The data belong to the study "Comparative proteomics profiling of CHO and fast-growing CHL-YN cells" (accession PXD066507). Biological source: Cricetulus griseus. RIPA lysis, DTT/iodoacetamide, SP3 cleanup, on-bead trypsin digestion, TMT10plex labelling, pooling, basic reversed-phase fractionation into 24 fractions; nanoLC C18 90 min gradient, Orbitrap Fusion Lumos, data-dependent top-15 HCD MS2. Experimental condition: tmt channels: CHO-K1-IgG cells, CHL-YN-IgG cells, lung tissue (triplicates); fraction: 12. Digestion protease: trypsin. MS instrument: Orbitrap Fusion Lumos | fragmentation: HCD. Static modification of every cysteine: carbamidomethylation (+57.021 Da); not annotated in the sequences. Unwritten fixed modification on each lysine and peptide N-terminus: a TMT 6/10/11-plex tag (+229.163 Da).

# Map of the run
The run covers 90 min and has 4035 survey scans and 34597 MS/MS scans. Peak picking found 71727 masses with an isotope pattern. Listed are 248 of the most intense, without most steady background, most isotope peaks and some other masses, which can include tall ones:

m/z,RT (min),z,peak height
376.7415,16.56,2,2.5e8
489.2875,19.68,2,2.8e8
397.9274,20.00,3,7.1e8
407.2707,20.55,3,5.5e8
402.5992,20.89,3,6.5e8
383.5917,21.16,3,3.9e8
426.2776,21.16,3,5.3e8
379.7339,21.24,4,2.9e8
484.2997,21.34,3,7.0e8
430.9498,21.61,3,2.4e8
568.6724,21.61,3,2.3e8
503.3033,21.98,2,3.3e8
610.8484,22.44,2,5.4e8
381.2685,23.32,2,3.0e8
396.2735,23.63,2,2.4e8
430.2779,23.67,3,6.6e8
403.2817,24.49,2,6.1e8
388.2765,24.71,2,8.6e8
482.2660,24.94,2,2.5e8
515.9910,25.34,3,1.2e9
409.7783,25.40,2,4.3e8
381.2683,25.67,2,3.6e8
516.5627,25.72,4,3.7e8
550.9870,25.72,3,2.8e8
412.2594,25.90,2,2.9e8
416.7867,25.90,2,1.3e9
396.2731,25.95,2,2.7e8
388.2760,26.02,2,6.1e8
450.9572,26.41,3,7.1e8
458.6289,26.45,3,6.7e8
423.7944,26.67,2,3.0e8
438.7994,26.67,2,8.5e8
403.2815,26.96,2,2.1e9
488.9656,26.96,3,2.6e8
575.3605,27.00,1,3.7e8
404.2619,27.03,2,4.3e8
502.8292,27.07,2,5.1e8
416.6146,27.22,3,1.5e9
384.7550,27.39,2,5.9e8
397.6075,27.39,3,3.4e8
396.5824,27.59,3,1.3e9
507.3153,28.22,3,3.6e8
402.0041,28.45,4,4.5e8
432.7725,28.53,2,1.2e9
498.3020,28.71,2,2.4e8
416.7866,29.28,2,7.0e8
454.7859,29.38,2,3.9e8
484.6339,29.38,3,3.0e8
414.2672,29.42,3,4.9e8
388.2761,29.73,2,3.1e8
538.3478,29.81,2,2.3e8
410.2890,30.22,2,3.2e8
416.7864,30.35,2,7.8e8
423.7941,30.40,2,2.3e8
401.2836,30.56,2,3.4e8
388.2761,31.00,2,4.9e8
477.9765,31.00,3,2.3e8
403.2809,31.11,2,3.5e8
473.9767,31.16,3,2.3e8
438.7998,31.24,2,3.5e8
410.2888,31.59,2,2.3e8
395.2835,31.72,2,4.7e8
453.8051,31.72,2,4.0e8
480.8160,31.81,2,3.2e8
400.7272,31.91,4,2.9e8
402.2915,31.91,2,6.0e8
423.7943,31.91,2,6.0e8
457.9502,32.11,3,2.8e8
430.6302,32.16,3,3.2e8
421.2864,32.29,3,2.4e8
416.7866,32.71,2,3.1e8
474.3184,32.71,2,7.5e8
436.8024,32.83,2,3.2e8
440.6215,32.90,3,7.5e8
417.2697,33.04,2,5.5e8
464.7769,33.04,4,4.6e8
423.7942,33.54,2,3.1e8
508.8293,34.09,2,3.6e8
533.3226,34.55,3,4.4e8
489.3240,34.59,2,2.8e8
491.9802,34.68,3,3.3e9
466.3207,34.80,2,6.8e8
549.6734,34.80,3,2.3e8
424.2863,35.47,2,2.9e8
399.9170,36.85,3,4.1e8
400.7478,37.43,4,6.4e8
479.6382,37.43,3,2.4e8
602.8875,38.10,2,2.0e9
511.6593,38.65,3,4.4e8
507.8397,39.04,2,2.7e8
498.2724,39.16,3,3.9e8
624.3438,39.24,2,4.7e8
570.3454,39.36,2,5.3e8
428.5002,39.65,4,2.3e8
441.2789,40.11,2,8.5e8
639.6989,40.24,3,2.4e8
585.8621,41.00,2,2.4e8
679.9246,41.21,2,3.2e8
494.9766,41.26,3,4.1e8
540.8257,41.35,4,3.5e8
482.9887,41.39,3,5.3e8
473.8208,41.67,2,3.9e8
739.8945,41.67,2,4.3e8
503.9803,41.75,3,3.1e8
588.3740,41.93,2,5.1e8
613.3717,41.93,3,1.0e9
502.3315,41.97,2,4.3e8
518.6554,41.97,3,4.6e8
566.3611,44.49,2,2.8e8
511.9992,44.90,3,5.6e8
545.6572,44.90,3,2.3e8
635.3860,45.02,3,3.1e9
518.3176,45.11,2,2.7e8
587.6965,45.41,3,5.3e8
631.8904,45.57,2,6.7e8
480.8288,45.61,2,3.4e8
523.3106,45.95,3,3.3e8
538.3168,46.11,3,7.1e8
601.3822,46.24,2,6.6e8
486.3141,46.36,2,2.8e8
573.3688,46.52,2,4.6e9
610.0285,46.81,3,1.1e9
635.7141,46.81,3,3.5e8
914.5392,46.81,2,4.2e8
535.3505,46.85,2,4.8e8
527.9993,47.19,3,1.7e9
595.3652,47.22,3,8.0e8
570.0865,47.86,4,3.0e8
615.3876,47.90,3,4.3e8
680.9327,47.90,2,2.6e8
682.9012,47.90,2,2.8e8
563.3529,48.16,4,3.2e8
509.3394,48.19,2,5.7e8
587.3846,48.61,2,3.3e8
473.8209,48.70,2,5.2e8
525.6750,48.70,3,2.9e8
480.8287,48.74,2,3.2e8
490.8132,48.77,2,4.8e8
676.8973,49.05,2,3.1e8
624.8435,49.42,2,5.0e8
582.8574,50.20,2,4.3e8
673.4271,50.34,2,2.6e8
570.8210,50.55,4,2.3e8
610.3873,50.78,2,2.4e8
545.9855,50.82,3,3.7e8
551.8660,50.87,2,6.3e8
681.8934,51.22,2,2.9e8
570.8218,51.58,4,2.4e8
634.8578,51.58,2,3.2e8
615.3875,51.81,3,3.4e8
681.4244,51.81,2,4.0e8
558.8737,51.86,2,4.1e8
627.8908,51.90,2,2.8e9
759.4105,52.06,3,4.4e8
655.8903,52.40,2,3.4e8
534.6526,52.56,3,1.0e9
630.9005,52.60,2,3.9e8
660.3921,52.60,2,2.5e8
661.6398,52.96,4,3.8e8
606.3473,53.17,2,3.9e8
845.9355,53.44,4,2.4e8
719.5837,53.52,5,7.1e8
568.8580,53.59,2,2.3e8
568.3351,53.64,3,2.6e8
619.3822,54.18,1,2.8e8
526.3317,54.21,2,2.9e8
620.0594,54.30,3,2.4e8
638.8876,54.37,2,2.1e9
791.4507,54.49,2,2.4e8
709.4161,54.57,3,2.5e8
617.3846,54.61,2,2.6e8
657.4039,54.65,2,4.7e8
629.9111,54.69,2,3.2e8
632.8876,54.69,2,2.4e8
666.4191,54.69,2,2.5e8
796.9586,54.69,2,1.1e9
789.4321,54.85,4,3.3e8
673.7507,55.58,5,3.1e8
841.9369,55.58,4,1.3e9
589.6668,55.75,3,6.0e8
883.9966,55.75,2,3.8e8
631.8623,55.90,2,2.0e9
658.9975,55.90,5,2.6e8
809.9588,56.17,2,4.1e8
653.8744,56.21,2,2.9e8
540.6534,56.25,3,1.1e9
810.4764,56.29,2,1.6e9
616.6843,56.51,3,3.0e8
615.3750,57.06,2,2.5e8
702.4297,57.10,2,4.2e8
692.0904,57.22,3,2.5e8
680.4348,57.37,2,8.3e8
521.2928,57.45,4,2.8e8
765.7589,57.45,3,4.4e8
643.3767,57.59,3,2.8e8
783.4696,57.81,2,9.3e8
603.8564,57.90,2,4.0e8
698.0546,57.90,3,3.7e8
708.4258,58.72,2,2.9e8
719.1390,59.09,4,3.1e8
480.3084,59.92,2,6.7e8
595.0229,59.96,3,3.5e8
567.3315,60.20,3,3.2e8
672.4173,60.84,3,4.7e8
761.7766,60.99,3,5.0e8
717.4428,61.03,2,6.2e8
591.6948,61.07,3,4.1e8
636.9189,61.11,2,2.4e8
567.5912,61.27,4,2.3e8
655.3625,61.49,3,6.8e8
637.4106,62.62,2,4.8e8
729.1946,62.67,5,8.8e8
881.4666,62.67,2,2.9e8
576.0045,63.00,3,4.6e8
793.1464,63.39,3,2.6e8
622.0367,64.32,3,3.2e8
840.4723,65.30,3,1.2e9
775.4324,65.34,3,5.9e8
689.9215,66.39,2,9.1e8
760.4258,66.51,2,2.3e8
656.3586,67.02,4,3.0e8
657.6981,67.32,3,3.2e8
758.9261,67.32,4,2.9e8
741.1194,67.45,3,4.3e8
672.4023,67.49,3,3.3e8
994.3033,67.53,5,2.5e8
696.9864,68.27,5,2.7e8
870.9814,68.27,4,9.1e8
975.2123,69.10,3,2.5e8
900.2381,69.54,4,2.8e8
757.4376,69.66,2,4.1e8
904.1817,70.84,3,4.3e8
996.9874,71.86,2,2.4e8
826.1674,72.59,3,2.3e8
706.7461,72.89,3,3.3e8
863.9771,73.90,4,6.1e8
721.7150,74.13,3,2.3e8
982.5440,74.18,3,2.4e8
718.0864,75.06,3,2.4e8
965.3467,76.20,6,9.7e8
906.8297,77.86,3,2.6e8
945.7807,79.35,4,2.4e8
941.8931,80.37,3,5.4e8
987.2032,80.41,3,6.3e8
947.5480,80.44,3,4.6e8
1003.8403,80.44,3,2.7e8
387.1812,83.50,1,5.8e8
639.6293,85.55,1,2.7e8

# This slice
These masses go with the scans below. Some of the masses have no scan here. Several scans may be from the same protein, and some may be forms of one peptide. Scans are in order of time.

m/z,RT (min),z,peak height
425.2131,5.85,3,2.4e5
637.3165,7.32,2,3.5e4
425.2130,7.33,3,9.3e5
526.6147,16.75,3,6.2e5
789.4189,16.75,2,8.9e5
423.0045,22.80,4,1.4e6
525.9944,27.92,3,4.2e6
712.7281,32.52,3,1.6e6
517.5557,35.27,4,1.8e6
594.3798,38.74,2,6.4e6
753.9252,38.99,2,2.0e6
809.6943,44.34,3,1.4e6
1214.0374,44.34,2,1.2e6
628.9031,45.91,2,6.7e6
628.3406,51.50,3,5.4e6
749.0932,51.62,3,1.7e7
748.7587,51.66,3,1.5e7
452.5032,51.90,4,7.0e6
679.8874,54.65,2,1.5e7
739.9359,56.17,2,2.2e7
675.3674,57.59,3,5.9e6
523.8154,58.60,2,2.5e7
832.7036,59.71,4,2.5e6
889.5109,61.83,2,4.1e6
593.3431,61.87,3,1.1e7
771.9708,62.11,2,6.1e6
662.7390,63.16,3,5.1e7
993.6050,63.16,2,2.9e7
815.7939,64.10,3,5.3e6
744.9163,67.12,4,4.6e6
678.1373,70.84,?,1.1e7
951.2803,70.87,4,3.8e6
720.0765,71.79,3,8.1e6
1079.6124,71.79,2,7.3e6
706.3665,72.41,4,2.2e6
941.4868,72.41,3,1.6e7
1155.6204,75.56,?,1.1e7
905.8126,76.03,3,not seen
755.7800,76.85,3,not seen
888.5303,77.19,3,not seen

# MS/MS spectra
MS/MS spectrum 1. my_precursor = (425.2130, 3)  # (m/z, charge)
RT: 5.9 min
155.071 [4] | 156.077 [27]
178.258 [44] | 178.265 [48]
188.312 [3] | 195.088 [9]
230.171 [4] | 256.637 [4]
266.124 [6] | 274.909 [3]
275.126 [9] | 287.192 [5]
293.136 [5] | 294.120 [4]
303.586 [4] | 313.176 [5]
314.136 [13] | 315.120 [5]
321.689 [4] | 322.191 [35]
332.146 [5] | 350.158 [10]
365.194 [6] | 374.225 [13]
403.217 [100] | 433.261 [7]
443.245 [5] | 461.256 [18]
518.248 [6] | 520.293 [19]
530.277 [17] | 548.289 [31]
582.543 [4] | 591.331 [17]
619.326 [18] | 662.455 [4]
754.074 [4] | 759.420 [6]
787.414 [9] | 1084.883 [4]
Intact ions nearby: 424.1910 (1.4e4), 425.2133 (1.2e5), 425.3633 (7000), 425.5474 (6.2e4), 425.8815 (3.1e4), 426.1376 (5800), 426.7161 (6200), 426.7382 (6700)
Ranking:
- GSSSAPAHGHH (0.99)
Ion assignments:
y1	156.077
y2	293.136
y3	350.158
b1	287.192
b2	374.225
b3	461.256
b4	548.289
b5	619.326
b7	787.414
y2-18	275.126
y3-18	332.146
b3-18	443.245
b4-18	530.277
a3	433.261
a4	520.293
a5	591.331
a7	759.420
internal AHG	266.124
cleaved tag	230.171

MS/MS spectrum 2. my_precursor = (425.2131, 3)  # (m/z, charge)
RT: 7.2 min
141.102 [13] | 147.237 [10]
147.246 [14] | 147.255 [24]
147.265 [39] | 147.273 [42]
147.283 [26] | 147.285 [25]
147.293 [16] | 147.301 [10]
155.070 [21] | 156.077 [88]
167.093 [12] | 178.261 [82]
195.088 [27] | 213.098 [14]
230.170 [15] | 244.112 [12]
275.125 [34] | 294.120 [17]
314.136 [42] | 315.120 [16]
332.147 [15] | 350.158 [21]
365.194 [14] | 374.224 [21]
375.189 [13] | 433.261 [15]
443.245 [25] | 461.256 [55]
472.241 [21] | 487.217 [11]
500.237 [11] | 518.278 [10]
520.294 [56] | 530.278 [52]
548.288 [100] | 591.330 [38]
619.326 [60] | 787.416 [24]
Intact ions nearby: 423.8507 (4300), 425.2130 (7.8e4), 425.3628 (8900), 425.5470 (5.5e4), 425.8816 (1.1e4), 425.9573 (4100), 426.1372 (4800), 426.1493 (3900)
Same precursor as scan 1. Shared peaks include that scan's b2, b3, b4, b5, b7, y1 and y3.
Ranking:
- GSSSAPAHGHH (0.99)
Ion assignments:
y1	156.077
y3	350.158
y4	487.217
y4^2+	244.112
b2	374.224
b3	461.256
b4	548.288
b5	619.326
b7	787.416
y2-18	275.125
y3-18	332.147
b3-18	443.245
b4-18	530.278
a3	433.261
a4	520.294
a5	591.330
internal HG-28	167.093
internal HG	195.088
internal PAHGH	500.237
cleaved tag	230.170

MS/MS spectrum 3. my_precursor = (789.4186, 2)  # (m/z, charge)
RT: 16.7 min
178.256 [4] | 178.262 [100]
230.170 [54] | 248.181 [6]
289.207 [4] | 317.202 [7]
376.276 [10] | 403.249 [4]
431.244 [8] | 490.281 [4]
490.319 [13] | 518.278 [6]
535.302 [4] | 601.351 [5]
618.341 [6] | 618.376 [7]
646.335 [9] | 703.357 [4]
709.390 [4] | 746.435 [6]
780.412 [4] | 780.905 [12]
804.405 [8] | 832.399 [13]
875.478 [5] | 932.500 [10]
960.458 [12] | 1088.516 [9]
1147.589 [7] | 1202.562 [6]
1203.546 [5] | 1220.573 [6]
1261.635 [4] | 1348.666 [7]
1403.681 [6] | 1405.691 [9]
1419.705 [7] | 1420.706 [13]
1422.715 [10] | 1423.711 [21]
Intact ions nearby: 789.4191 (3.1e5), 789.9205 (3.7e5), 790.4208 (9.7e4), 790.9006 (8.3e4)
Ranking:
- SNSQGEQQNK (0.99)
Ion assignments:
y1	376.276
y2	490.319
y3	618.376
y4	746.435
y5	875.478
y6	932.500
y8	1147.589
y9	1261.635
b1	317.202
b2	431.244
b3	518.278
b4	646.335
b5	703.357
b6	832.399
b7	960.458
b8	1088.516
b9	1202.562
y3-17	601.351
a1	289.207
a2	403.249
a3	490.281
a4	618.341
a6	804.405
prec-18^2+	780.412
prec-17^2+	780.905
cleaved tag	230.170

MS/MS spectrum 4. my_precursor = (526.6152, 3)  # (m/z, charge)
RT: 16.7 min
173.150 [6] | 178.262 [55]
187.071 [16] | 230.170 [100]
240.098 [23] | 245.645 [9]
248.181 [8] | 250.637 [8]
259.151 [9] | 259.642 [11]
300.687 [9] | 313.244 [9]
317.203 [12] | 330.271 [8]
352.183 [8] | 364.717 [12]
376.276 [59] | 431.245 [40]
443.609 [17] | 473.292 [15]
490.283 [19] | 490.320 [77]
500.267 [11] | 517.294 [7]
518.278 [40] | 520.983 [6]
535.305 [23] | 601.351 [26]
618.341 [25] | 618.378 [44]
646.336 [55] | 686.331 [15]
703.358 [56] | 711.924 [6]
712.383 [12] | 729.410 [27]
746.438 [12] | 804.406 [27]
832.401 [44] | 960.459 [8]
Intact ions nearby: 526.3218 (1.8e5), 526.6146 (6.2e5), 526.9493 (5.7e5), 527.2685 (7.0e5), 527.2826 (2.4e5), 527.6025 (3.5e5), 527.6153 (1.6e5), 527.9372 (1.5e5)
Same neutral mass as scan 3, at another charge and at about the same time. Recurring here: that scan's b4, b5, b6, b7, y1, y2, y3 and y4.
Ranking:
- SNSQGEQQNK (0.99)
Ion assignments:
y1	376.276
y2	490.320
y3	618.378
y4	746.438
b1	317.203
b2	431.245
b3	518.278
b4	646.336
b5	703.358
b6	832.401
b7	960.459
y2-17	473.292
y3-17	601.351
y4-17	729.410
b3-18	500.267
b5-17	686.331
a3	490.283
a4	618.341
a6	804.406
internal GE	187.071
cleaved tag	230.170

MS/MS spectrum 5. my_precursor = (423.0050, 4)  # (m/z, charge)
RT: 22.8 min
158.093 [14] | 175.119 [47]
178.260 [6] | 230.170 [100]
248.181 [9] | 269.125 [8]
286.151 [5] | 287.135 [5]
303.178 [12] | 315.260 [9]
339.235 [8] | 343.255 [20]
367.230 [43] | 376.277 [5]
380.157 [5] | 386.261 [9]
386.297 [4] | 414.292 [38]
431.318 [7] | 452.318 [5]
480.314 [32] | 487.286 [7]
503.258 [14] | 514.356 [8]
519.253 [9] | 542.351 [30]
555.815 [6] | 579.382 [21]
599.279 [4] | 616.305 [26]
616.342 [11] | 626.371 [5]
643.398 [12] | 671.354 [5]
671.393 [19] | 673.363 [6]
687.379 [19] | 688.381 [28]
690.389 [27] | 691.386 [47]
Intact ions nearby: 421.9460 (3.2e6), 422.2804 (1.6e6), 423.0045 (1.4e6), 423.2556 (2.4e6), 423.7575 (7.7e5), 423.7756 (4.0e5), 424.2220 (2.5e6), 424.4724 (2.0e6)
Ranking:
- HLVHKPSEQR (0.99)
Ion assignments:
y1	175.119
y2	303.178
y4	519.253
y5	616.305
y6^2+	487.286
y7^2+	555.815
b1	367.230
b2	480.314
b3	579.382
y1-17	158.093
y2-17	286.151
y5-17	599.279
a1	339.235
a2	452.318
internal KPS	542.351
internal KPSE	671.393
cleaved tag	230.170

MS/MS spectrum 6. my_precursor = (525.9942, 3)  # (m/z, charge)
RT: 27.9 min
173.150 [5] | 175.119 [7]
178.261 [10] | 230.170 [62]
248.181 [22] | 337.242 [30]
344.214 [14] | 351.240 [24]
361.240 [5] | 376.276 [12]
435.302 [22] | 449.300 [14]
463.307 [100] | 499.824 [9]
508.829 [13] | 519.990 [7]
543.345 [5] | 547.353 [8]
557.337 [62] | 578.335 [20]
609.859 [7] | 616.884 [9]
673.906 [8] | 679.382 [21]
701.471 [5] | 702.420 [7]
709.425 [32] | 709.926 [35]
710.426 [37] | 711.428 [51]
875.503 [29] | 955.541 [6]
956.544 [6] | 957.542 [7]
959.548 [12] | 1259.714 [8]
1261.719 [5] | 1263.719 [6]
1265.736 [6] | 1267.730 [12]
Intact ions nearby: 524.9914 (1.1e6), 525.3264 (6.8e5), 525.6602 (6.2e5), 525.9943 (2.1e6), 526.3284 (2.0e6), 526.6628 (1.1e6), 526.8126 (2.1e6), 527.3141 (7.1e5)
Ranking:
- NKPVTN(deam)SK (0.99)
Ion assignments:
y1	376.276
y2	463.307
y3	578.335
y4	679.382
y6	875.503
y7^2+	616.884
b1	344.214
b2	701.471
b2^2+	351.240
b4^2+	449.300
b5^2+	499.824
b6^2+	557.337
prec-18^3+	519.990
cleaved tag	230.170

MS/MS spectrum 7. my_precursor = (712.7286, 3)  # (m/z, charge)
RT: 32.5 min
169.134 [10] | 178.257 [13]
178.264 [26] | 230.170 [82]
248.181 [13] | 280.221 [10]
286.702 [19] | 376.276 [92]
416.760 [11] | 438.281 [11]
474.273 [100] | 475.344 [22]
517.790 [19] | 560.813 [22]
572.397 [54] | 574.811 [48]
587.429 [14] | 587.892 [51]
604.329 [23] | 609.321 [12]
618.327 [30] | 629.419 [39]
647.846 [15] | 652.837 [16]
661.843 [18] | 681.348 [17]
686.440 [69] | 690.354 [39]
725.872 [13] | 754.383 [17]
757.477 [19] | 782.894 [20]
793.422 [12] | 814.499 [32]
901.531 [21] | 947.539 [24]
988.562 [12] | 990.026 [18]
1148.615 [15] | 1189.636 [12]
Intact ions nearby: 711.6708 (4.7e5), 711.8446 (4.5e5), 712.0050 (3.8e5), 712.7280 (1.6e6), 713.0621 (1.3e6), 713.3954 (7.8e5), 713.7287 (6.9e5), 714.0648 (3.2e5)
Ranking:
- KMNDSNSSGAGGPVK (0.99)
Ion assignments:
y1	376.276
y2	475.344
y3	572.397
y3^2+	286.702
y4	629.419
y5	686.440
y6	757.477
y7	814.499
y8	901.531
y9	988.562
y11	1189.636
y12^2+	652.837
b1	587.429
b3^2+	416.760
b4	947.539
b4^2+	474.273
b5^2+	517.790
b6	1148.615
b6^2+	574.811
b7^2+	618.327
b8^2+	661.843
b9^2+	690.354
b10^2+	725.872
b11^2+	754.383
b12^2+	782.894
b7-18^2+	609.321
b9-18^2+	681.348
cleaved tag	230.170

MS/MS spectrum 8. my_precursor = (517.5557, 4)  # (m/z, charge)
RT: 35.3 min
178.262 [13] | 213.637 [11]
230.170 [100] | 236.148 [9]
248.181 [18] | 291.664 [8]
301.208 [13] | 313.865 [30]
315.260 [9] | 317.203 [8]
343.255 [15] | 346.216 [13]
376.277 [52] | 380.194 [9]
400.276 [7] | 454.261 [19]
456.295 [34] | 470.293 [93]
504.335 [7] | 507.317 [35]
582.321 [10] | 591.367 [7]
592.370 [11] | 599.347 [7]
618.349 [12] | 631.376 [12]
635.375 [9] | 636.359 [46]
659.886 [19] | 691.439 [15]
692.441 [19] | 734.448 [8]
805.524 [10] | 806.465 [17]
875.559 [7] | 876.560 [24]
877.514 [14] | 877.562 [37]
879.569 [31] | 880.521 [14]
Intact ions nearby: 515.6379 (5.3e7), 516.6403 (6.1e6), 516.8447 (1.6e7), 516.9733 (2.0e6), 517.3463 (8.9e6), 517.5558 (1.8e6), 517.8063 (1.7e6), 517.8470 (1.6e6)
Ranking:
- SHQKPPQGIEMK (0.99)
Ion assignments:
y1	376.277
y2	507.317
y3	636.359
y5	806.465
b1	317.203
b2	454.261
b3	582.321
b3^2+	291.664
b4^2+	470.293
b4^3+	313.865
b5^3+	346.216
b7^2+	631.376
b8^2+	659.886
y3-18	618.349
y9-18^2+	734.448
internal PPQG	380.194
cleaved tag	230.170

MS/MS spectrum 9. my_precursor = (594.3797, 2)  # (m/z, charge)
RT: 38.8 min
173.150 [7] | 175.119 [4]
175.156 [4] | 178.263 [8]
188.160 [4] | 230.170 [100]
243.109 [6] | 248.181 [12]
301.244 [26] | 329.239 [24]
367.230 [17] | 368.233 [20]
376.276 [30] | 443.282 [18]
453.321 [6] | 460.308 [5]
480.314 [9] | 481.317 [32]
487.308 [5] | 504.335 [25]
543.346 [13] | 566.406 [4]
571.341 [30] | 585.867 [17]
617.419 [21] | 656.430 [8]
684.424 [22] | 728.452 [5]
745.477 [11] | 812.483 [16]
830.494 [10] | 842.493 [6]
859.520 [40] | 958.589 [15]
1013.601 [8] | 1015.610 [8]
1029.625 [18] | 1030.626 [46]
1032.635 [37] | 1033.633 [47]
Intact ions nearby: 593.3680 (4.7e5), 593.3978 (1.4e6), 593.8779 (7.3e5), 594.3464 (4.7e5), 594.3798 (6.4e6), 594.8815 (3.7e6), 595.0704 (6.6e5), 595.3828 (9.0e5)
Ranking:
- VNAQIGK (0.40)
- VNQAIGK (0.30)
Ion assignments for the first candidate:
y1	376.276
y5	745.477
y6	859.520
b1	329.239
b2	443.282
b6	812.483
y4-18	656.430
y5-17	728.452
y6-17	842.493
a1	301.244
prec-17^2+	585.867
cleaved tag	230.170

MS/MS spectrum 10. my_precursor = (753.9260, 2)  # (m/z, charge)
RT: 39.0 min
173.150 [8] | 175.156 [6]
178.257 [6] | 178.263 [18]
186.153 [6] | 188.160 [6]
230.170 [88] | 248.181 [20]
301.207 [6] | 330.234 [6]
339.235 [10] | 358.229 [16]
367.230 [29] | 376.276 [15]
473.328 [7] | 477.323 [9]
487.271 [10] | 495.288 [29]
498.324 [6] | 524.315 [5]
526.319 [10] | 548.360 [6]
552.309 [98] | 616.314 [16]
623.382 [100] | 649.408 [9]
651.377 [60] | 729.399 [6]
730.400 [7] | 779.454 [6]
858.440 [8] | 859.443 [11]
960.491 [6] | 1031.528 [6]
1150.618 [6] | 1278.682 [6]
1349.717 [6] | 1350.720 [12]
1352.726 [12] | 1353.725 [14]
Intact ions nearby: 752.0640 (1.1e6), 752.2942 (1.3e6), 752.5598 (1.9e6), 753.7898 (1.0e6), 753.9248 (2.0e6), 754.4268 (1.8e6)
Ranking:
- QEELETATK (0.90)
Ion assignments:
y1	376.276
y2	477.323
y3	548.360
y4	649.408
b1	358.229
b2	487.271
b3	616.314
b4	729.399
b5	858.440
a1	330.234
cleaved tag	230.170

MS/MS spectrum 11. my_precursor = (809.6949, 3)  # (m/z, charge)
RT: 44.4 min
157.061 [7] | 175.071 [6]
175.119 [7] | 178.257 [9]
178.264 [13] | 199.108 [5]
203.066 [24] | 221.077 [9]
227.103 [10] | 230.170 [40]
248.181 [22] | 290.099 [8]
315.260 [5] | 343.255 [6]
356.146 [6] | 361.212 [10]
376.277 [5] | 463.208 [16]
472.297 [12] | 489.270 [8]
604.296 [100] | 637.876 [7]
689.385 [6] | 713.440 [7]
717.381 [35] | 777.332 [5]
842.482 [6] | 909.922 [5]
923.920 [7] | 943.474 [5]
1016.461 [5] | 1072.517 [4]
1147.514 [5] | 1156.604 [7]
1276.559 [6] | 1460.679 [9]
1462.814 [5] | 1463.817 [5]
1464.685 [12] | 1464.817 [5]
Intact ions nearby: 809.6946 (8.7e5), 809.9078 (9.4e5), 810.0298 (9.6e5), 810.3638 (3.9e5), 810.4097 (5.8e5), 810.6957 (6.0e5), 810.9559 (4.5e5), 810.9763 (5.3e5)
Ranking:
- MQDIPEETESRDGETTASDS (0.90)
Ion assignments:
y2	221.077
b1	361.212
b2	489.270
b3	604.296
b4	717.381
b6	943.474
b7	1072.517
b14^2+	923.920
y2-18	203.066
y3-18	290.099
b16-17^2+	1016.461
a4	689.385
internal PE-28	199.108
internal PE	227.103
internal PEE	356.146
cleaved tag	230.170
Likely interfering peptide: LELQEAQDQCR (2+), giving y1 175.119, y3 463.208, b2 472.297, b4 713.440, y6 777.332, b5 842.482, y9 1147.514, b8 1156.604, y10 1276.559

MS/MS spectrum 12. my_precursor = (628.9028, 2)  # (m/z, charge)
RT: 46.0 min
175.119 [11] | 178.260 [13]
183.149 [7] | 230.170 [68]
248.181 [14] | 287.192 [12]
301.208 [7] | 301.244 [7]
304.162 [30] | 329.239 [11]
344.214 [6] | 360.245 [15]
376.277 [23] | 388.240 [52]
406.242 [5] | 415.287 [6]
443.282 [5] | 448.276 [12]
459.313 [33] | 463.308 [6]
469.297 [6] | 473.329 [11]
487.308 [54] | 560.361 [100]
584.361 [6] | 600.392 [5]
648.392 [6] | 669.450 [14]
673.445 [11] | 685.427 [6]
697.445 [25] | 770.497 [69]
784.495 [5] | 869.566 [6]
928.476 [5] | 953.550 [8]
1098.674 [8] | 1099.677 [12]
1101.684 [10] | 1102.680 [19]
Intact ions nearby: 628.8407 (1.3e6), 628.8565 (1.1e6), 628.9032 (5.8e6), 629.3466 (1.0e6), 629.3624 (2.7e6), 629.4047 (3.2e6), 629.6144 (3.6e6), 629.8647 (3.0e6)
Ranking:
- GTVPLPSK (0.99)
Ion assignments:
y1	376.277
y2	463.308
y3	560.361
y4	673.445
y5	770.497
y6	869.566
b1	287.192
b2	388.240
b3	487.308
b4	584.361
b5	697.445
b3-18	469.297
a2	360.245
a3	459.313
a5	669.450
cleaved tag	230.170

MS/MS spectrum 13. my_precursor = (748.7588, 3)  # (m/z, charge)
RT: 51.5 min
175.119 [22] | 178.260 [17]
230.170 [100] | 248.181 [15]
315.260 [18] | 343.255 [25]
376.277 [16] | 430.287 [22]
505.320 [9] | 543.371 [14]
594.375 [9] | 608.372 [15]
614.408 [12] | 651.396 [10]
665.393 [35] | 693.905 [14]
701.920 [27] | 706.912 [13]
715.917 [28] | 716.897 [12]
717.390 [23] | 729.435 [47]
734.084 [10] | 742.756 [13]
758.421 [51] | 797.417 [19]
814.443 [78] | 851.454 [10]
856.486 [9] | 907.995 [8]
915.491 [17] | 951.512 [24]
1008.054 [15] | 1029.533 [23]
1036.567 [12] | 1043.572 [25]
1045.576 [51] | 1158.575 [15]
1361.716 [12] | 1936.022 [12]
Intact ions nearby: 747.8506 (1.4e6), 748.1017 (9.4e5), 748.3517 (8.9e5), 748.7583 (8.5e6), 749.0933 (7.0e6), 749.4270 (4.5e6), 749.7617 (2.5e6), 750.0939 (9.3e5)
Ranking:
- LSLADKENTPPSLSGTR (0.99)
Ion assignments:
y1	175.119
y7	717.390
y8	814.443
y9	915.491
y10	1029.533
y11	1158.575
y12^2+	758.421
y14^2+	851.454
y15^2+	907.995
y16^2+	951.512
b1	343.255
b2	430.287
b3	543.371
b4	614.408
b5	729.435
b7^2+	608.372
b8^2+	665.393
b9^2+	715.917
b12^2+	856.486
y8-17	797.417
b9-18^2+	706.912
a1	315.260
prec-18^3+	742.756
cleaved tag	230.170

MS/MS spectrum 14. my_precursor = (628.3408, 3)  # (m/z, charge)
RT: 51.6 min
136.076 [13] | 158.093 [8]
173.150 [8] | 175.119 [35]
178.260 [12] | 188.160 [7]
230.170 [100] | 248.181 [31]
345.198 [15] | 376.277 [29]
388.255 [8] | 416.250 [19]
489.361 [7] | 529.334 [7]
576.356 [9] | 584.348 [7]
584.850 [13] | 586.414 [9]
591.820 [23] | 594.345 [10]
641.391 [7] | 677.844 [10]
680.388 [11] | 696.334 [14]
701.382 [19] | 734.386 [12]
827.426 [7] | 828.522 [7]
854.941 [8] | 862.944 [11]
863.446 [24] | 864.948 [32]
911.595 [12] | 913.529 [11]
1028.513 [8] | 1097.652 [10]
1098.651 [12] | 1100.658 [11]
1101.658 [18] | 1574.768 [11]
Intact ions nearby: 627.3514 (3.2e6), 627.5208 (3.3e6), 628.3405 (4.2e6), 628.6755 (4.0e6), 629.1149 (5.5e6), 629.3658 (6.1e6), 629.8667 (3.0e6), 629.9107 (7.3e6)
Ranking:
- WIGDKEATYGER (0.99)
Ion assignments:
y1	175.119
y6	696.334
y8^2+	591.820
y10^2+	677.844
y11^2+	734.386
b1	416.250
b2	529.334
b4	701.382
b6^2+	594.345
b8^2+	680.388
y1-17	158.093
a1	388.255
imm(Y)	136.076
cleaved tag	230.170

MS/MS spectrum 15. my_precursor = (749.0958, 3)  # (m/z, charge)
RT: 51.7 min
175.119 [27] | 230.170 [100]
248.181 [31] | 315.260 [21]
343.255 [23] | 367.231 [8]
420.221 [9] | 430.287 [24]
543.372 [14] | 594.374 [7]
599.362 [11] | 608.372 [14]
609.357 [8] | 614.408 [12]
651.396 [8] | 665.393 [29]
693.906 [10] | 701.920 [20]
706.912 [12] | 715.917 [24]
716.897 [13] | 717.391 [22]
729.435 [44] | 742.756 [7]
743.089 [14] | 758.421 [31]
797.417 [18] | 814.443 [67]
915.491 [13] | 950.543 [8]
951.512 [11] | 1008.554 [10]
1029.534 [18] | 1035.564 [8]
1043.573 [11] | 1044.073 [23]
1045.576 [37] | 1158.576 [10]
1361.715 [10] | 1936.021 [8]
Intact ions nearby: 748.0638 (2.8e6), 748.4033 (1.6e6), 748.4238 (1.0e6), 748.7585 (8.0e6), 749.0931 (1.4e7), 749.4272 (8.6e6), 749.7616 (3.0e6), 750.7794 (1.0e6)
Ranking:
- LSLADKENTPPSLSGTR as its M+1 isotope (0.99)
Ion assignments:
y1	175.119
y4	420.221
y7	717.391
y8	814.443
y9	915.491
y10	1029.534
y11	1158.576
y12^2+	758.421
y16^2+	951.512
b1	343.255
b2	430.287
b3	543.372
b4	614.408
b5	729.435
b7^2+	608.372
b8^2+	665.393
b9^2+	715.917
y8-17	797.417
b7-18^2+	599.362
b9-18^2+	706.912
a1	315.260
prec-18^3+	742.756
prec-17^3+	743.089
cleaved tag	230.170

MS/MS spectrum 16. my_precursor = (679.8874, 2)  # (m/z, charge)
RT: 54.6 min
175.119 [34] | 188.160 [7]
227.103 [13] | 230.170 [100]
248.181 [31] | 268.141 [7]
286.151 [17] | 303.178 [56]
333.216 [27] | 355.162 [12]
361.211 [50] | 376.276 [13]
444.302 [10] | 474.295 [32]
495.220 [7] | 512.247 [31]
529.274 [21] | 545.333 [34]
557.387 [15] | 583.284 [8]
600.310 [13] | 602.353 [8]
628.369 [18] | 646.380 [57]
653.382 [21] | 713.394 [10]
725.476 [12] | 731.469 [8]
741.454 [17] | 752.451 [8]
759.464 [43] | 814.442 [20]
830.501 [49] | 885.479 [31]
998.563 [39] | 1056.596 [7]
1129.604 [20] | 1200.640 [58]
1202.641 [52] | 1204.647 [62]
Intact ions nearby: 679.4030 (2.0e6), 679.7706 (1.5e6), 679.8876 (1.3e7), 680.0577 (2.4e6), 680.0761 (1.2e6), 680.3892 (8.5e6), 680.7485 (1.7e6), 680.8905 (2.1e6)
Ranking:
- MLATLAPEQR (0.99)
Ion assignments:
y1	175.119
y2	303.178
y4	529.274
y5	600.310
y6	713.394
y7	814.442
y8	885.479
y9	998.563
b1	361.211
b2	474.295
b3	545.333
b4	646.380
b5	759.464
b6	830.501
b8	1056.596
y2-17	286.151
y4-17	512.247
y5-17	583.284
b4-18	628.369
b5-18	741.454
a1	333.216
a5	731.469
internal PE	227.103
internal PEQ	355.162
cleaved tag	230.170
Likely interfering peptide: ITLPAPNPDHVGGYK (3+), giving y1 376.276, b2 444.302, b3 557.387, y4 653.382, b5 725.476, y5 752.451

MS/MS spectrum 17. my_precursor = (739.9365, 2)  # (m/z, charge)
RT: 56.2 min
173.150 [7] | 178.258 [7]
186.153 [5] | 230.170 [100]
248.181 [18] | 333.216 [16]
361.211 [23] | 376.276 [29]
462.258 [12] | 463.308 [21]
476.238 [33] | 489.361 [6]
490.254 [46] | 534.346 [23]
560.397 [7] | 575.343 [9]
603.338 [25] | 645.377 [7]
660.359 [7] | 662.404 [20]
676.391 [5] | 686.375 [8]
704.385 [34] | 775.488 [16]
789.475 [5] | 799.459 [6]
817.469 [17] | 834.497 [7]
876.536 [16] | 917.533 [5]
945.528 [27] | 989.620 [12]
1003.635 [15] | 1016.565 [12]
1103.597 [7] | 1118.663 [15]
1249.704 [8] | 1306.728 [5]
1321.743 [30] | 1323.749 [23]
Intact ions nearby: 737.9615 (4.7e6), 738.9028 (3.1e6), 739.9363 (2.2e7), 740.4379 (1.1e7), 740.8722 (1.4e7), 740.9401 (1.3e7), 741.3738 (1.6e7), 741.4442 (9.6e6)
Ranking:
- MELTLQASK (0.99)
Ion assignments:
y1	376.276
y2	463.308
y3	534.346
y4	662.404
y5	775.488
y6	876.536
y7	989.620
y8	1118.663
b1	361.211
b2	490.254
b3	603.338
b4	704.385
b5	817.469
b6	945.528
b7	1016.565
b8	1103.597
y4-17	645.377
b4-18	686.375
b5-18	799.459
a1	333.216
a2	462.258
a3	575.343
a4	676.391
a5	789.475
a6	917.533
cleaved tag	230.170

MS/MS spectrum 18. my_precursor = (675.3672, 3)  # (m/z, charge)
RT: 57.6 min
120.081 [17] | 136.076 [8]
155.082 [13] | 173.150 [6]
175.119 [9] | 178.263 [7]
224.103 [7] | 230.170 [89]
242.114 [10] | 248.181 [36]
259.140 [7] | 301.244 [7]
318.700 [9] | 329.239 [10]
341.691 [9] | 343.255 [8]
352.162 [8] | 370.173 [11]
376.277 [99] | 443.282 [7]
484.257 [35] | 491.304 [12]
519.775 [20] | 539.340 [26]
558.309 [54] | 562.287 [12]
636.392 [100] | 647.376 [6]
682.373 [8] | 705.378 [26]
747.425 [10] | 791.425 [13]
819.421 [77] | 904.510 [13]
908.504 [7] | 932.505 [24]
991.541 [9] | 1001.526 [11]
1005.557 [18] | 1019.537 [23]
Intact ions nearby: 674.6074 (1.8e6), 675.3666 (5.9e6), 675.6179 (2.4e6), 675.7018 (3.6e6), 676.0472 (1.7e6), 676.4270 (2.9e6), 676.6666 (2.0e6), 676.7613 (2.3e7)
Ranking:
- VNDFNLSPGSQPYK (0.99)
Ion assignments:
y1	376.277
y2	539.340
y3	636.392
y3^2+	318.700
y6	908.504
y7	1005.557
b1	329.239
b2	443.282
b3	558.309
b4	705.378
b5	819.421
b6	932.505
b7	1019.537
y4-17	747.425
b7-18	1001.526
a1	301.244
a5	791.425
a6	904.510
a7	991.541
internal PG	155.082
internal SPG-18	224.103
internal SPG	242.114
internal PGSQ	370.173
imm(F)	120.081
imm(Y)	136.076
cleaved tag	230.170

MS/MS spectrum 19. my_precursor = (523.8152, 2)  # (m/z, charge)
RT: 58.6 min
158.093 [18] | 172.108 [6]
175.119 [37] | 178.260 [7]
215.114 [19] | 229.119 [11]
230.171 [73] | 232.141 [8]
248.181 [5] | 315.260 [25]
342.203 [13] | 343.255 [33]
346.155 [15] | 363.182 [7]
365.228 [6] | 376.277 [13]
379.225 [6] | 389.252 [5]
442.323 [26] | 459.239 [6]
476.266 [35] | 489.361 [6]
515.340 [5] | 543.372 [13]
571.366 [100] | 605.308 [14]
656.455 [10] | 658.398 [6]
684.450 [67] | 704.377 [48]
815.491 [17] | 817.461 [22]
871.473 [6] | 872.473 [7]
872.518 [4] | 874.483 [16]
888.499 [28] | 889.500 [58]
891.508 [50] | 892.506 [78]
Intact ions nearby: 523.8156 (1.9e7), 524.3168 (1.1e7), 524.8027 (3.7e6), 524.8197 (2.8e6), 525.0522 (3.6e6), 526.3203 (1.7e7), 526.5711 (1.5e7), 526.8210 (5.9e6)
Ranking:
- IVELMGR (0.99)
Ion assignments:
y1	175.119
y2	232.141
y3	363.182
y4	476.266
y5	605.308
y6	704.377
b1	343.255
b2	442.323
b3	571.366
b4	684.450
b5	815.491
b6	872.518
y1-17	158.093
y2-17	215.114
y3-17	346.155
y4-17	459.239
a1	315.260
a3	543.372
a4	656.455
internal VE	229.119
internal VEL	342.203
cleaved tag	230.171

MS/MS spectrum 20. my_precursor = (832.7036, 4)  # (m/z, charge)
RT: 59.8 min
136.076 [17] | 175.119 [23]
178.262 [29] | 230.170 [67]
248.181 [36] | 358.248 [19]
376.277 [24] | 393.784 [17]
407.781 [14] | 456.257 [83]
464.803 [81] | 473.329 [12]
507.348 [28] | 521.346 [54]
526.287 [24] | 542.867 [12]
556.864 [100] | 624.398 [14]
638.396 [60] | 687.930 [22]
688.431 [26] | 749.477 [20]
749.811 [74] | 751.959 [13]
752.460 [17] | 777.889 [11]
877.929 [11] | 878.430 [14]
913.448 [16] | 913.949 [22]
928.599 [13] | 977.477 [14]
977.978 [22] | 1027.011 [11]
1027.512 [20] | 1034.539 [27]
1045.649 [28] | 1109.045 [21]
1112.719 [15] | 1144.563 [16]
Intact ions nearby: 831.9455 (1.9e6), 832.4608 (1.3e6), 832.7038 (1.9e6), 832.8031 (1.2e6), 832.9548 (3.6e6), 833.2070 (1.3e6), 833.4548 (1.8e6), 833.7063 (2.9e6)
Ranking:
- KQVNLAYVQAAECLTEPVNREPPSR (0.99)
Ion assignments:
y1	175.119
y4	456.257
y9^2+	526.287
y13^2+	777.889
y15^2+	877.929
y16^2+	913.448
y17^2+	977.477
y18^2+	1027.011
b2^2+	358.248
b3^2+	407.781
b4	928.599
b4^2+	464.803
b5^2+	521.346
b6	1112.719
b6^2+	556.864
b7^2+	638.396
b8^2+	687.930
b9^2+	751.959
y9-17	1034.539
imm(Y)	136.076
cleaved tag	230.170
b8^2+ M+1	688.431
b9^2+ M+1	752.460
y15^2+ M+1	878.430
y16^2+ M+1	913.949
y17^2+ M+1	977.978
y18^2+ M+1	1027.512

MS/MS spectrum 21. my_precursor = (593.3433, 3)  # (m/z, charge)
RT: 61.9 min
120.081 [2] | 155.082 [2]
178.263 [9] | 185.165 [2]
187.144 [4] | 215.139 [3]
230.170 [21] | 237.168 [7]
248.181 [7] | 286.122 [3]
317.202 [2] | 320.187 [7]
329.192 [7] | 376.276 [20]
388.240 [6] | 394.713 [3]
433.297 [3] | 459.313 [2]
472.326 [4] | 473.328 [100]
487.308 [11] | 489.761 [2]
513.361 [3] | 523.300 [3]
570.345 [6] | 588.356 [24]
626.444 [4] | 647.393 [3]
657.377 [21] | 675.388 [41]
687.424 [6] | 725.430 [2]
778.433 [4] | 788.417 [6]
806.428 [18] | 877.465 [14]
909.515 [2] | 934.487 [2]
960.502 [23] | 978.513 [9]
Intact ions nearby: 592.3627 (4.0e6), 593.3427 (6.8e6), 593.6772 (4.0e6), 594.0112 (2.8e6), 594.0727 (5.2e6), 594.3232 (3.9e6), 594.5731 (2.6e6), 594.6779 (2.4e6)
Ranking:
- SAVTSMATLVDPK (0.99)
Ion assignments:
y1	376.276
y2	473.328
y2^2+	237.168
y4	687.424
b1	317.202
b2	388.240
b3	487.308
b4	588.356
b5	675.388
b6	806.428
b7	877.465
b8	978.513
b4-18	570.345
b5-18	657.377
b6-18	788.417
b8-18	960.502
a3	459.313
a5	647.393
a6	778.433
internal TL-28	187.144
internal TL	215.139
cleaved tag	230.170

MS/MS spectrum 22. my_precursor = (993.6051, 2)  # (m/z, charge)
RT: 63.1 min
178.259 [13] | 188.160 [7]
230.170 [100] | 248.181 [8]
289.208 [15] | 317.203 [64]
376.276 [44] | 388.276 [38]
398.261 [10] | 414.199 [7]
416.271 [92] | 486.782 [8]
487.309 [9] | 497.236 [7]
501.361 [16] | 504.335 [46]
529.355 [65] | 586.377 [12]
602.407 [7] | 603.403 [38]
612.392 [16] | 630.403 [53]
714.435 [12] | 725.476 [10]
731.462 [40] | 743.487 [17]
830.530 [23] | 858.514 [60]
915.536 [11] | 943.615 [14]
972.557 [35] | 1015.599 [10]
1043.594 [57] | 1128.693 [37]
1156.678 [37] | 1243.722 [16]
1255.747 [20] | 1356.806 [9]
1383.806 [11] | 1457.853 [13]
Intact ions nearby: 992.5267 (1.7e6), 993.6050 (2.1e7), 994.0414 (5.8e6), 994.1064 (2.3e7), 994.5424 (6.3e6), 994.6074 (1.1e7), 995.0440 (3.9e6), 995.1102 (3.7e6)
Ranking:
- SVITLDGGALVQVQK (0.99)
Ion assignments:
y1	376.276
y2	504.335
y3	603.403
y4	731.462
y5	830.530
y6	943.615
y9	1128.693
y10	1243.722
y11	1356.806
y12	1457.853
b1	317.203
b2	416.271
b3	529.355
b4	630.403
b5	743.487
b6	858.514
b7	915.536
b8	972.557
b9	1043.594
b10	1156.678
b11	1255.747
b12	1383.806
y2-17	487.309
y3-17	586.377
y4-17	714.435
b2-18	398.261
b4-18	612.392
b5-18	725.476
a1	289.208
a2	388.276
a3	501.361
a4	602.407
a9	1015.599
cleaved tag	230.170

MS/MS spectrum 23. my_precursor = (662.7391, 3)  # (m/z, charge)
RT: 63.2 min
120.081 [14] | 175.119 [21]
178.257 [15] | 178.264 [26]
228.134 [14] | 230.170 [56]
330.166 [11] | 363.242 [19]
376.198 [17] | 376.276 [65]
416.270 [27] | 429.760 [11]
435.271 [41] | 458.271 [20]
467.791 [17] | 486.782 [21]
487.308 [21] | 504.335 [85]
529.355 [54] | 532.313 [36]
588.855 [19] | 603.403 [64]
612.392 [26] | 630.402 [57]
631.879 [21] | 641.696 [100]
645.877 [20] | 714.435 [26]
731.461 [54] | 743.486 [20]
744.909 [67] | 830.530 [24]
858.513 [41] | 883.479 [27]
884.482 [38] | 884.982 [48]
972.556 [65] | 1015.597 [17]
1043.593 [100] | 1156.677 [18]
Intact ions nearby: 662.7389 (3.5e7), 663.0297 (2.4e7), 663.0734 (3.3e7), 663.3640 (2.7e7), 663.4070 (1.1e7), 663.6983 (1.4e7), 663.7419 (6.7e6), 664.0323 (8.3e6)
Same neutral mass as scan 22, in a different charge state and at about the same time. Shared peaks include that scan's b8, b9, b10, y1, y2, y3, y4 and y5.
Ranking:
- SVITLDGGALVQVQK (0.99)
Ion assignments:
y1	376.276
y2	504.335
y3	603.403
y4	731.461
y5	830.530
b2	416.270
b3	529.355
b4	630.402
b5	743.486
b6	858.513
b8	972.556
b9	1043.593
b10	1156.677
y2-17	487.308
y4-17	714.435
b4-18	612.392
a9	1015.597
internal VQ	228.134
internal TLD	330.166
cleaved tag	230.170

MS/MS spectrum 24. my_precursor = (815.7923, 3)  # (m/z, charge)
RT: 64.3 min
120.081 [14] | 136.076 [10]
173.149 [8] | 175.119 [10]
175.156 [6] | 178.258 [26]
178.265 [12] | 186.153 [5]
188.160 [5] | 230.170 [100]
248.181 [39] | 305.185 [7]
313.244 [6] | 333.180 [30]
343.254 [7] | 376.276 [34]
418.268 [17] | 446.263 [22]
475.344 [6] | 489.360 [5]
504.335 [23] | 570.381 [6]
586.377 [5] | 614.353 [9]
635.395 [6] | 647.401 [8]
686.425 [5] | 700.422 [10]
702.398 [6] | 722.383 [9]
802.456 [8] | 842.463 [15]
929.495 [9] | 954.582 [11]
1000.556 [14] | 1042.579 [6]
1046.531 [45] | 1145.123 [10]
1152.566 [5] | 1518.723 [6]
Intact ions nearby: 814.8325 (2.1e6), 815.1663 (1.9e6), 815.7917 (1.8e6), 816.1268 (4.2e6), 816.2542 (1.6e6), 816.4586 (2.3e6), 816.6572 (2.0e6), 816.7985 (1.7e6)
Ranking:
- LINKPGPDAFPDYGDVLR (0.90)
Ion assignments:
y1	175.119
y6	722.383
y10	1152.566
y14	1518.723
b1	343.254
b3	570.381
b8^2+	647.401
y15-18^2+	929.495
b5-17^2+	504.335
imm(F)	120.081
imm(Y)	136.076
cleaved tag	230.170

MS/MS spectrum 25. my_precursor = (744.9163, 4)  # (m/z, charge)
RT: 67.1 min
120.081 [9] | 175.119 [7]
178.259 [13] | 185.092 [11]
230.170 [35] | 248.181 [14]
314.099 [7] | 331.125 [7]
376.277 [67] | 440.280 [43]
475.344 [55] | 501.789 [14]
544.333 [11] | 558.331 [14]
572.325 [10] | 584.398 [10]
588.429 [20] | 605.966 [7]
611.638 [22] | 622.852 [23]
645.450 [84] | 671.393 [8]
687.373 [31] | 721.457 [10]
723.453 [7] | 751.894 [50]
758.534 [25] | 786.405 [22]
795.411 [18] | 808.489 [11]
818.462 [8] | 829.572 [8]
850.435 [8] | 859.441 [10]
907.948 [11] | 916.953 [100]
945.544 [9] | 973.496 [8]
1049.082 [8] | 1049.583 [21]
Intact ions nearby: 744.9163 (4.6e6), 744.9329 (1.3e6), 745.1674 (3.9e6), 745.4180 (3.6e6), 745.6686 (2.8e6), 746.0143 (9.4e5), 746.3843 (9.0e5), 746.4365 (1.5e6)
Ranking:
- ILQHSHGIEEESQDLTTALGLVK (0.99)
Ion assignments:
y1	376.277
y2	475.344
y3	588.429
y4	645.450
y5	758.534
y6	829.572
b3	584.398
b4	721.457
b5	808.489
b6	945.544
b7^2+	501.789
b8^2+	558.331
b9^2+	622.852
b10^2+	687.373
b11^2+	751.894
b12^2+	795.411
b13^2+	859.441
b14^2+	916.953
b14^3+	611.638
b15^2+	973.496
b12-18^2+	786.405
b13-18^2+	850.435
b14-18^2+	907.948
internal SQD	331.125
cleaved tag	230.170

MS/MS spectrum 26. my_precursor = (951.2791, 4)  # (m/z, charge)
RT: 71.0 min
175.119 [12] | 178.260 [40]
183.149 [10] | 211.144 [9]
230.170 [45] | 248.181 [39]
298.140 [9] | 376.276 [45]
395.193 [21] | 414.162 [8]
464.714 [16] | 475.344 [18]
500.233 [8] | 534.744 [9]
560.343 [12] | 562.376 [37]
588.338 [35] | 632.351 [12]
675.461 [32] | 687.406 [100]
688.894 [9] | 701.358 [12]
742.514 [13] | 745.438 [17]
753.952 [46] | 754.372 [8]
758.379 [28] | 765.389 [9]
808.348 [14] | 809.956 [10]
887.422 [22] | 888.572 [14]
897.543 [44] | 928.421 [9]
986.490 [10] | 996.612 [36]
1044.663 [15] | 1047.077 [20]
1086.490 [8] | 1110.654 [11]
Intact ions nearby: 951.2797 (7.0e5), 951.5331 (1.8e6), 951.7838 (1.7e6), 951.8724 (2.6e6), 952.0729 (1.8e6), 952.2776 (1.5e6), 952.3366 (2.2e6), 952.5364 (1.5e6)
Ranking:
- MNIVPIVNTNDAVVPPAEPNSDLQGVNVISVK (0.90)
Ion assignments:
y1	376.276
y2	475.344
y3	562.376
y4	675.461
y6	888.572
y8	1044.663
y18^2+	1047.077
b3	588.338
b4	687.406
b6	897.543
b7	996.612
b8	1110.654
a3	560.343
internal PI-28	183.149
internal PI	211.144
internal PAE	298.140
internal PPAE	395.193
internal PNSD	414.162
cleaved tag	230.170

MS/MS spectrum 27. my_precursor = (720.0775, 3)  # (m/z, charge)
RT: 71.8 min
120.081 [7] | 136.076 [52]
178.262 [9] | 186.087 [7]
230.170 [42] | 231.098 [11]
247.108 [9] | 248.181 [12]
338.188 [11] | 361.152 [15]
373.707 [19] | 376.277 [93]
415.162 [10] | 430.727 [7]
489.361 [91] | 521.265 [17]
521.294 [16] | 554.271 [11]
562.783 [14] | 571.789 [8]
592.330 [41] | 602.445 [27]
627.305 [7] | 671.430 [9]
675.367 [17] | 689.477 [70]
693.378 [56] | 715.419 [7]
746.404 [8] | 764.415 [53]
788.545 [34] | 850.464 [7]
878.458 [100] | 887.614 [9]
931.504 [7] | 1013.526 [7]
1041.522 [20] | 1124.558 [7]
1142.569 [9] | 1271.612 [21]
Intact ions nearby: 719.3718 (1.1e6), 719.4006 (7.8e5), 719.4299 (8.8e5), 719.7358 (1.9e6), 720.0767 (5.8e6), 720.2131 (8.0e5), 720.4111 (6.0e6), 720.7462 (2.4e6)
Ranking:
- YGAATANYTEVVSLLK (0.99)
Ion assignments:
y1	376.277
y2	489.361
y3	602.445
y4	689.477
y5	788.545
y6	887.614
b3	521.294
b4	592.330
b5	693.378
b6	764.415
b7	878.458
b8	1041.522
b9	1142.569
b10	1271.612
b5-18	675.367
b6-18	746.404
b9-18	1124.558
a7	850.464
a8	1013.526
internal AN	186.087
internal TE	231.098
imm(Y)	136.076
cleaved tag	230.170

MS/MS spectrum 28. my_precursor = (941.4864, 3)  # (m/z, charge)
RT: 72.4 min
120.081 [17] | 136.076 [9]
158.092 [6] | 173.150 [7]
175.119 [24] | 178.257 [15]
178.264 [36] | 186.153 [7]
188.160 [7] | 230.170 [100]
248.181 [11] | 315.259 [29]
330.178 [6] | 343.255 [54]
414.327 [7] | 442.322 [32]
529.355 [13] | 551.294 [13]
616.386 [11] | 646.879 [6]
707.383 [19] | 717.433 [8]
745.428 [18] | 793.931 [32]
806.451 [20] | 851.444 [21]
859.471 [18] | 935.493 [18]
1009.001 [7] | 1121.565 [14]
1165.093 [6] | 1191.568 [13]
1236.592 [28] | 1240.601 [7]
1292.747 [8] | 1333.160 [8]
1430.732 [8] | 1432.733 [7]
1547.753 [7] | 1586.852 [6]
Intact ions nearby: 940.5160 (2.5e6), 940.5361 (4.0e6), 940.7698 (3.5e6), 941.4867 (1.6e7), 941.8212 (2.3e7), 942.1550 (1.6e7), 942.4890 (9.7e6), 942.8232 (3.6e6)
Ranking:
- LVSSENFDDYMKEVGVGFATR (0.99)
Ion assignments:
y1	175.119
y5	551.294
y7	707.383
y8	806.451
y9	935.493
y10	1292.747
y10^2+	646.879
y12	1586.852
y12^2+	793.931
y13^2+	851.444
y20^2+	1240.601
b1	343.255
b2	442.322
b3	529.355
b4	616.386
b5	745.428
b6	859.471
b8	1121.565
b9	1236.592
b13^2+	1009.001
b17^2+	1165.093
y1-17	158.092
y3-17	330.178
a1	315.259
a2	414.327
a5	717.433
imm(F)	120.081
imm(Y)	136.076
cleaved tag	230.170

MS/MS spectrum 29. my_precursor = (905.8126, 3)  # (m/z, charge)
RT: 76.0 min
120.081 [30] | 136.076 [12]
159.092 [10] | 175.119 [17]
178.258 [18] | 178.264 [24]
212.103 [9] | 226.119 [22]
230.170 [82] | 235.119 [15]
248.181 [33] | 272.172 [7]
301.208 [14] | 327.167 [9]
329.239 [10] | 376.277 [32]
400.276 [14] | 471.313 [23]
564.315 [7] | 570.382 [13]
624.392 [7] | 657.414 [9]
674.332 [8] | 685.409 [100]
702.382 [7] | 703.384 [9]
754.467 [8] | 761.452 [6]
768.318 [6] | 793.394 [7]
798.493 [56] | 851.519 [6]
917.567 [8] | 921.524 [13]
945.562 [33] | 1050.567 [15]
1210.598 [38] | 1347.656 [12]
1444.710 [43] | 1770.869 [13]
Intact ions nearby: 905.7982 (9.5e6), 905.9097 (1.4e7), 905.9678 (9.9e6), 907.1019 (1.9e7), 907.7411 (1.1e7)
Ranking:
- AVAVDLFPQTPHCEMLILFER (0.99)
Ion assignments:
y1	175.119
y3^2+	226.119
y4	564.315
y7	921.524
y8	1050.567
y9	1210.598
y10	1347.656
y10^2+	674.332
y11	1444.710
y14	1770.869
b1	301.208
b2	400.276
b3	471.313
b4	570.382
b5	685.409
b6	798.493
b7	945.562
a5	657.414
a7	917.567
internal PH	235.119
internal PQT	327.167
internal PHCEML	768.318
imm(F)	120.081
cleaved tag	230.170

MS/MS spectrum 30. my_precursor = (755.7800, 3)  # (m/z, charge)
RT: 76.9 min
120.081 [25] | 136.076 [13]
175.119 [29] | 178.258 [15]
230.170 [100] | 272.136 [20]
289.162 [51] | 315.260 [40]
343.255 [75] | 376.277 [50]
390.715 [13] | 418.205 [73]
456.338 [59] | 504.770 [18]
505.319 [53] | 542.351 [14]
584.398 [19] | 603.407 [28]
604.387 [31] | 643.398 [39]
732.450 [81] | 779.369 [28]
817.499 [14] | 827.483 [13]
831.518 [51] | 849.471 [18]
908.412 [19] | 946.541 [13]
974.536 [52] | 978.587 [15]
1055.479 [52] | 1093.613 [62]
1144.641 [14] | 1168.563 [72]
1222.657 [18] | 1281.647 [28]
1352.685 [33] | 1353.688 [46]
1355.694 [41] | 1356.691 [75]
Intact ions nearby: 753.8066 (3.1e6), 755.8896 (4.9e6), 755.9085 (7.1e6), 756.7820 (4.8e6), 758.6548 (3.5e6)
Ranking:
- QALTPPGLQEAINDLVK (0.90)
Ion assignments:
y1	376.277
y5	817.499
b3	542.351
b4	643.398
cleaved tag	230.170
Likely interfering peptide: LLFEVFDENR (2+), giving y1 175.119, y2 289.162, y3 418.205, b2 456.338, b3 603.407, b4 732.450, y6 779.369, b5 831.518, y7 908.412, b6 978.587, y8 1055.479, b7 1093.613, y9 1168.563, b8 1222.657

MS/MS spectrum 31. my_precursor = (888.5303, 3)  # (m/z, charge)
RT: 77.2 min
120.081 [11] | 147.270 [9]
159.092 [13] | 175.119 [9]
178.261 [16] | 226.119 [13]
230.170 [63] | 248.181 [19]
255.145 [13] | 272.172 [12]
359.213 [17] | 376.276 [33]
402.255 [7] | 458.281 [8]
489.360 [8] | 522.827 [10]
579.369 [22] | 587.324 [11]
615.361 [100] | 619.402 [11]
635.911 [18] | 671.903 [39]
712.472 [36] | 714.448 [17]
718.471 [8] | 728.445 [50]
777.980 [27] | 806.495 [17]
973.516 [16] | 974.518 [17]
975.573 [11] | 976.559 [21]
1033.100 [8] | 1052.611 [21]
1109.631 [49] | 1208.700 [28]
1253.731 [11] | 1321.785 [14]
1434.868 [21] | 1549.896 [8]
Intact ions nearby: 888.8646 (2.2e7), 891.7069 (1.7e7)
Ranking:
- EVEGLKDLLVGPGADLLLTPR (0.99)
Ion assignments:
y1	175.119
y2	272.172
y6	712.472
y10	1052.611
y11	1109.631
y12	1208.700
y13	1321.785
y14	1434.868
y15	1549.896
b1	359.213
b2	458.281
b3	587.324
b7^2+	615.361
b8^2+	671.903
b9^2+	728.445
b10^2+	777.980
b11^2+	806.495
b15^2+	976.559
b16^2+	1033.100
y2-17	255.145
internal PGA	226.119
cleaved tag	230.170

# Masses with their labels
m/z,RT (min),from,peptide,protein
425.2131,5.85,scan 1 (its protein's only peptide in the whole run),GSSSAPAHGHH,Atp5mj (rests on one peptide)
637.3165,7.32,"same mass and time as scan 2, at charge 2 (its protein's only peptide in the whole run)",GSSSAPAHGHH,Atp5mj (rests on one peptide)
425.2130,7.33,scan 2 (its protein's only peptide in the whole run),GSSSAPAHGHH,Atp5mj (rests on one peptide)
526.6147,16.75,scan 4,SNSQGEQQNK,Daxx
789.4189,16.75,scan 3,SNSQGEQQNK,Daxx
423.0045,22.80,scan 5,HLVHKPSEQR,Rrm2
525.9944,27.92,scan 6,NKPVTN(deam)SK,Eif2a
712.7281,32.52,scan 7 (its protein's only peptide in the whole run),KMNDSNSSGAGGPVK,Rab8b (rests on one peptide)
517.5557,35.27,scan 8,SHQKPPQGIEMK,Pgm3
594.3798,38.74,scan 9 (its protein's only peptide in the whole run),VNAQIGK (only a guess),"Epb41l4b, if the peptide is right (rests on one peptide)"
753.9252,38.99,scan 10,QEELETATK,Gpd2
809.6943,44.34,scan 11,MQDIPEETESRDGETTASDS,Arhgef2
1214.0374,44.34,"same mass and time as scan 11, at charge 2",MQDIPEETESRDGETTASDS,Arhgef2
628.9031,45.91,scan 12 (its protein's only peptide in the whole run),GTVPLPSK,Cytochrome c oxidase assembly protein 15 (G3IBW2) (rests on one peptide)
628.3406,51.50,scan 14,WIGDKEATYGER,Rrm2
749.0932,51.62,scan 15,LSLADKENTPPSLSGTR as its M+1 isotope,Rrm2
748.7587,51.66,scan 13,LSLADKENTPPSLSGTR,Rrm2
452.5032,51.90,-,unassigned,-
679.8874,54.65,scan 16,MLATLAPEQR,Aldh18a1
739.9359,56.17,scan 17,MELTLQASK,Eng
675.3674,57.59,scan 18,VNDFNLSPGSQPYK,Eif2a
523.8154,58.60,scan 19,IVELMGR,Gpd2
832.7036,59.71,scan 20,KQVNLAYVQAAECLTEPVNREPPSR,Gpd2
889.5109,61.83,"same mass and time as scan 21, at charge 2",SAVTSMATLVDPK,Eng
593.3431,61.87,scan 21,SAVTSMATLVDPK,Eng
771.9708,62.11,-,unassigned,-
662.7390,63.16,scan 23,SVITLDGGALVQVQK,Fabp4
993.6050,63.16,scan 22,SVITLDGGALVQVQK,Fabp4
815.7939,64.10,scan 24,LINKPGPDAFPDYGDVLR,Daxx
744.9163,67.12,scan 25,ILQHSHGIEEESQDLTTALGLVK,Arhgef2
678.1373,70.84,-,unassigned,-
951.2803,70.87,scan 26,MNIVPIVNTNDAVVPPAEPNSDLQGVNVISVK,Aldh18a1
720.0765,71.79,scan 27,YGAATANYTEVVSLLK,Gpd2
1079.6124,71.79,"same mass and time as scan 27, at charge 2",YGAATANYTEVVSLLK,Gpd2
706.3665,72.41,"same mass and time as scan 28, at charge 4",LVSSENFDDYMKEVGVGFATR,Fabp4
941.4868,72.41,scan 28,LVSSENFDDYMKEVGVGFATR,Fabp4
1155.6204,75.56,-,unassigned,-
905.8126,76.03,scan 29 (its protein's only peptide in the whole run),AVAVDLFPQTPHCEMLILFER,Trmt2a (rests on one peptide)
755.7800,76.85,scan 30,QALTPPGLQEAINDLVK,Pgm3
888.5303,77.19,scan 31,EVEGLKDLLVGPGADLLLTPR,Arhgef2

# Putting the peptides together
- Scans 3, 4 and 24: 2 peptides of Death domain-associated protein 6 (Daxx, A0A9J7F0T6). These scans cover residues 274-291 and 498-507 of its 710 residues.
- Scans 5, 13, 14 and 15: 3 peptides of Ribonucleoside-diphosphate reductase subunit M2 (Rrm2, G3I2K8). These scans cover residues 25-41, 214-225 and 280-289 of its 390 residues.
- Scans 6 and 18: 2 peptides of Eukaryotic translation initiation factor 2A (Eif2a, A0A8C2MH21). These scans cover residues 180-193 and 463-470 of its 592 residues.
- Scans 8 and 30: 2 peptides of Phosphoacetylglucosamine mutase (Pgm3, G3GTC9). These scans cover residues 256-267 and 470-486 of its 542 residues.
- Scans 10, 19, 20 and 27: 4 peptides of Glycerol-3-phosphate dehydrogenase (Gpd2, G3HT22). These scans cover residues 33-57, 239-254, 573-579 and 589-597 of its 727 residues.
- Scans 11, 25 and 31: 3 peptides of Rho guanine nucleotide exchange factor 2 (Arhgef2, G3HGA3). These scans cover residues 447-469, 707-727 and 1012-1031 of its 1031 residues.
- Scans 16 and 26: 2 peptides of Delta-1-pyrroline-5-carboxylate synthase (Aldh18a1, G3HXX8). These scans cover residues 213-244 and 376-385 of its 795 residues.
- Scans 17 and 21: 2 peptides of Endoglin (Eng, A0A8C2MBV1). These scans cover residues 77-85 and 164-176 of its 663 residues.
- Scans 22, 23 and 28: 2 peptides of Fatty acid binding protein 4, adipocyte (Fabp4, G3I4E8). These scans cover residues 11-31 and 83-97 of its 132 residues.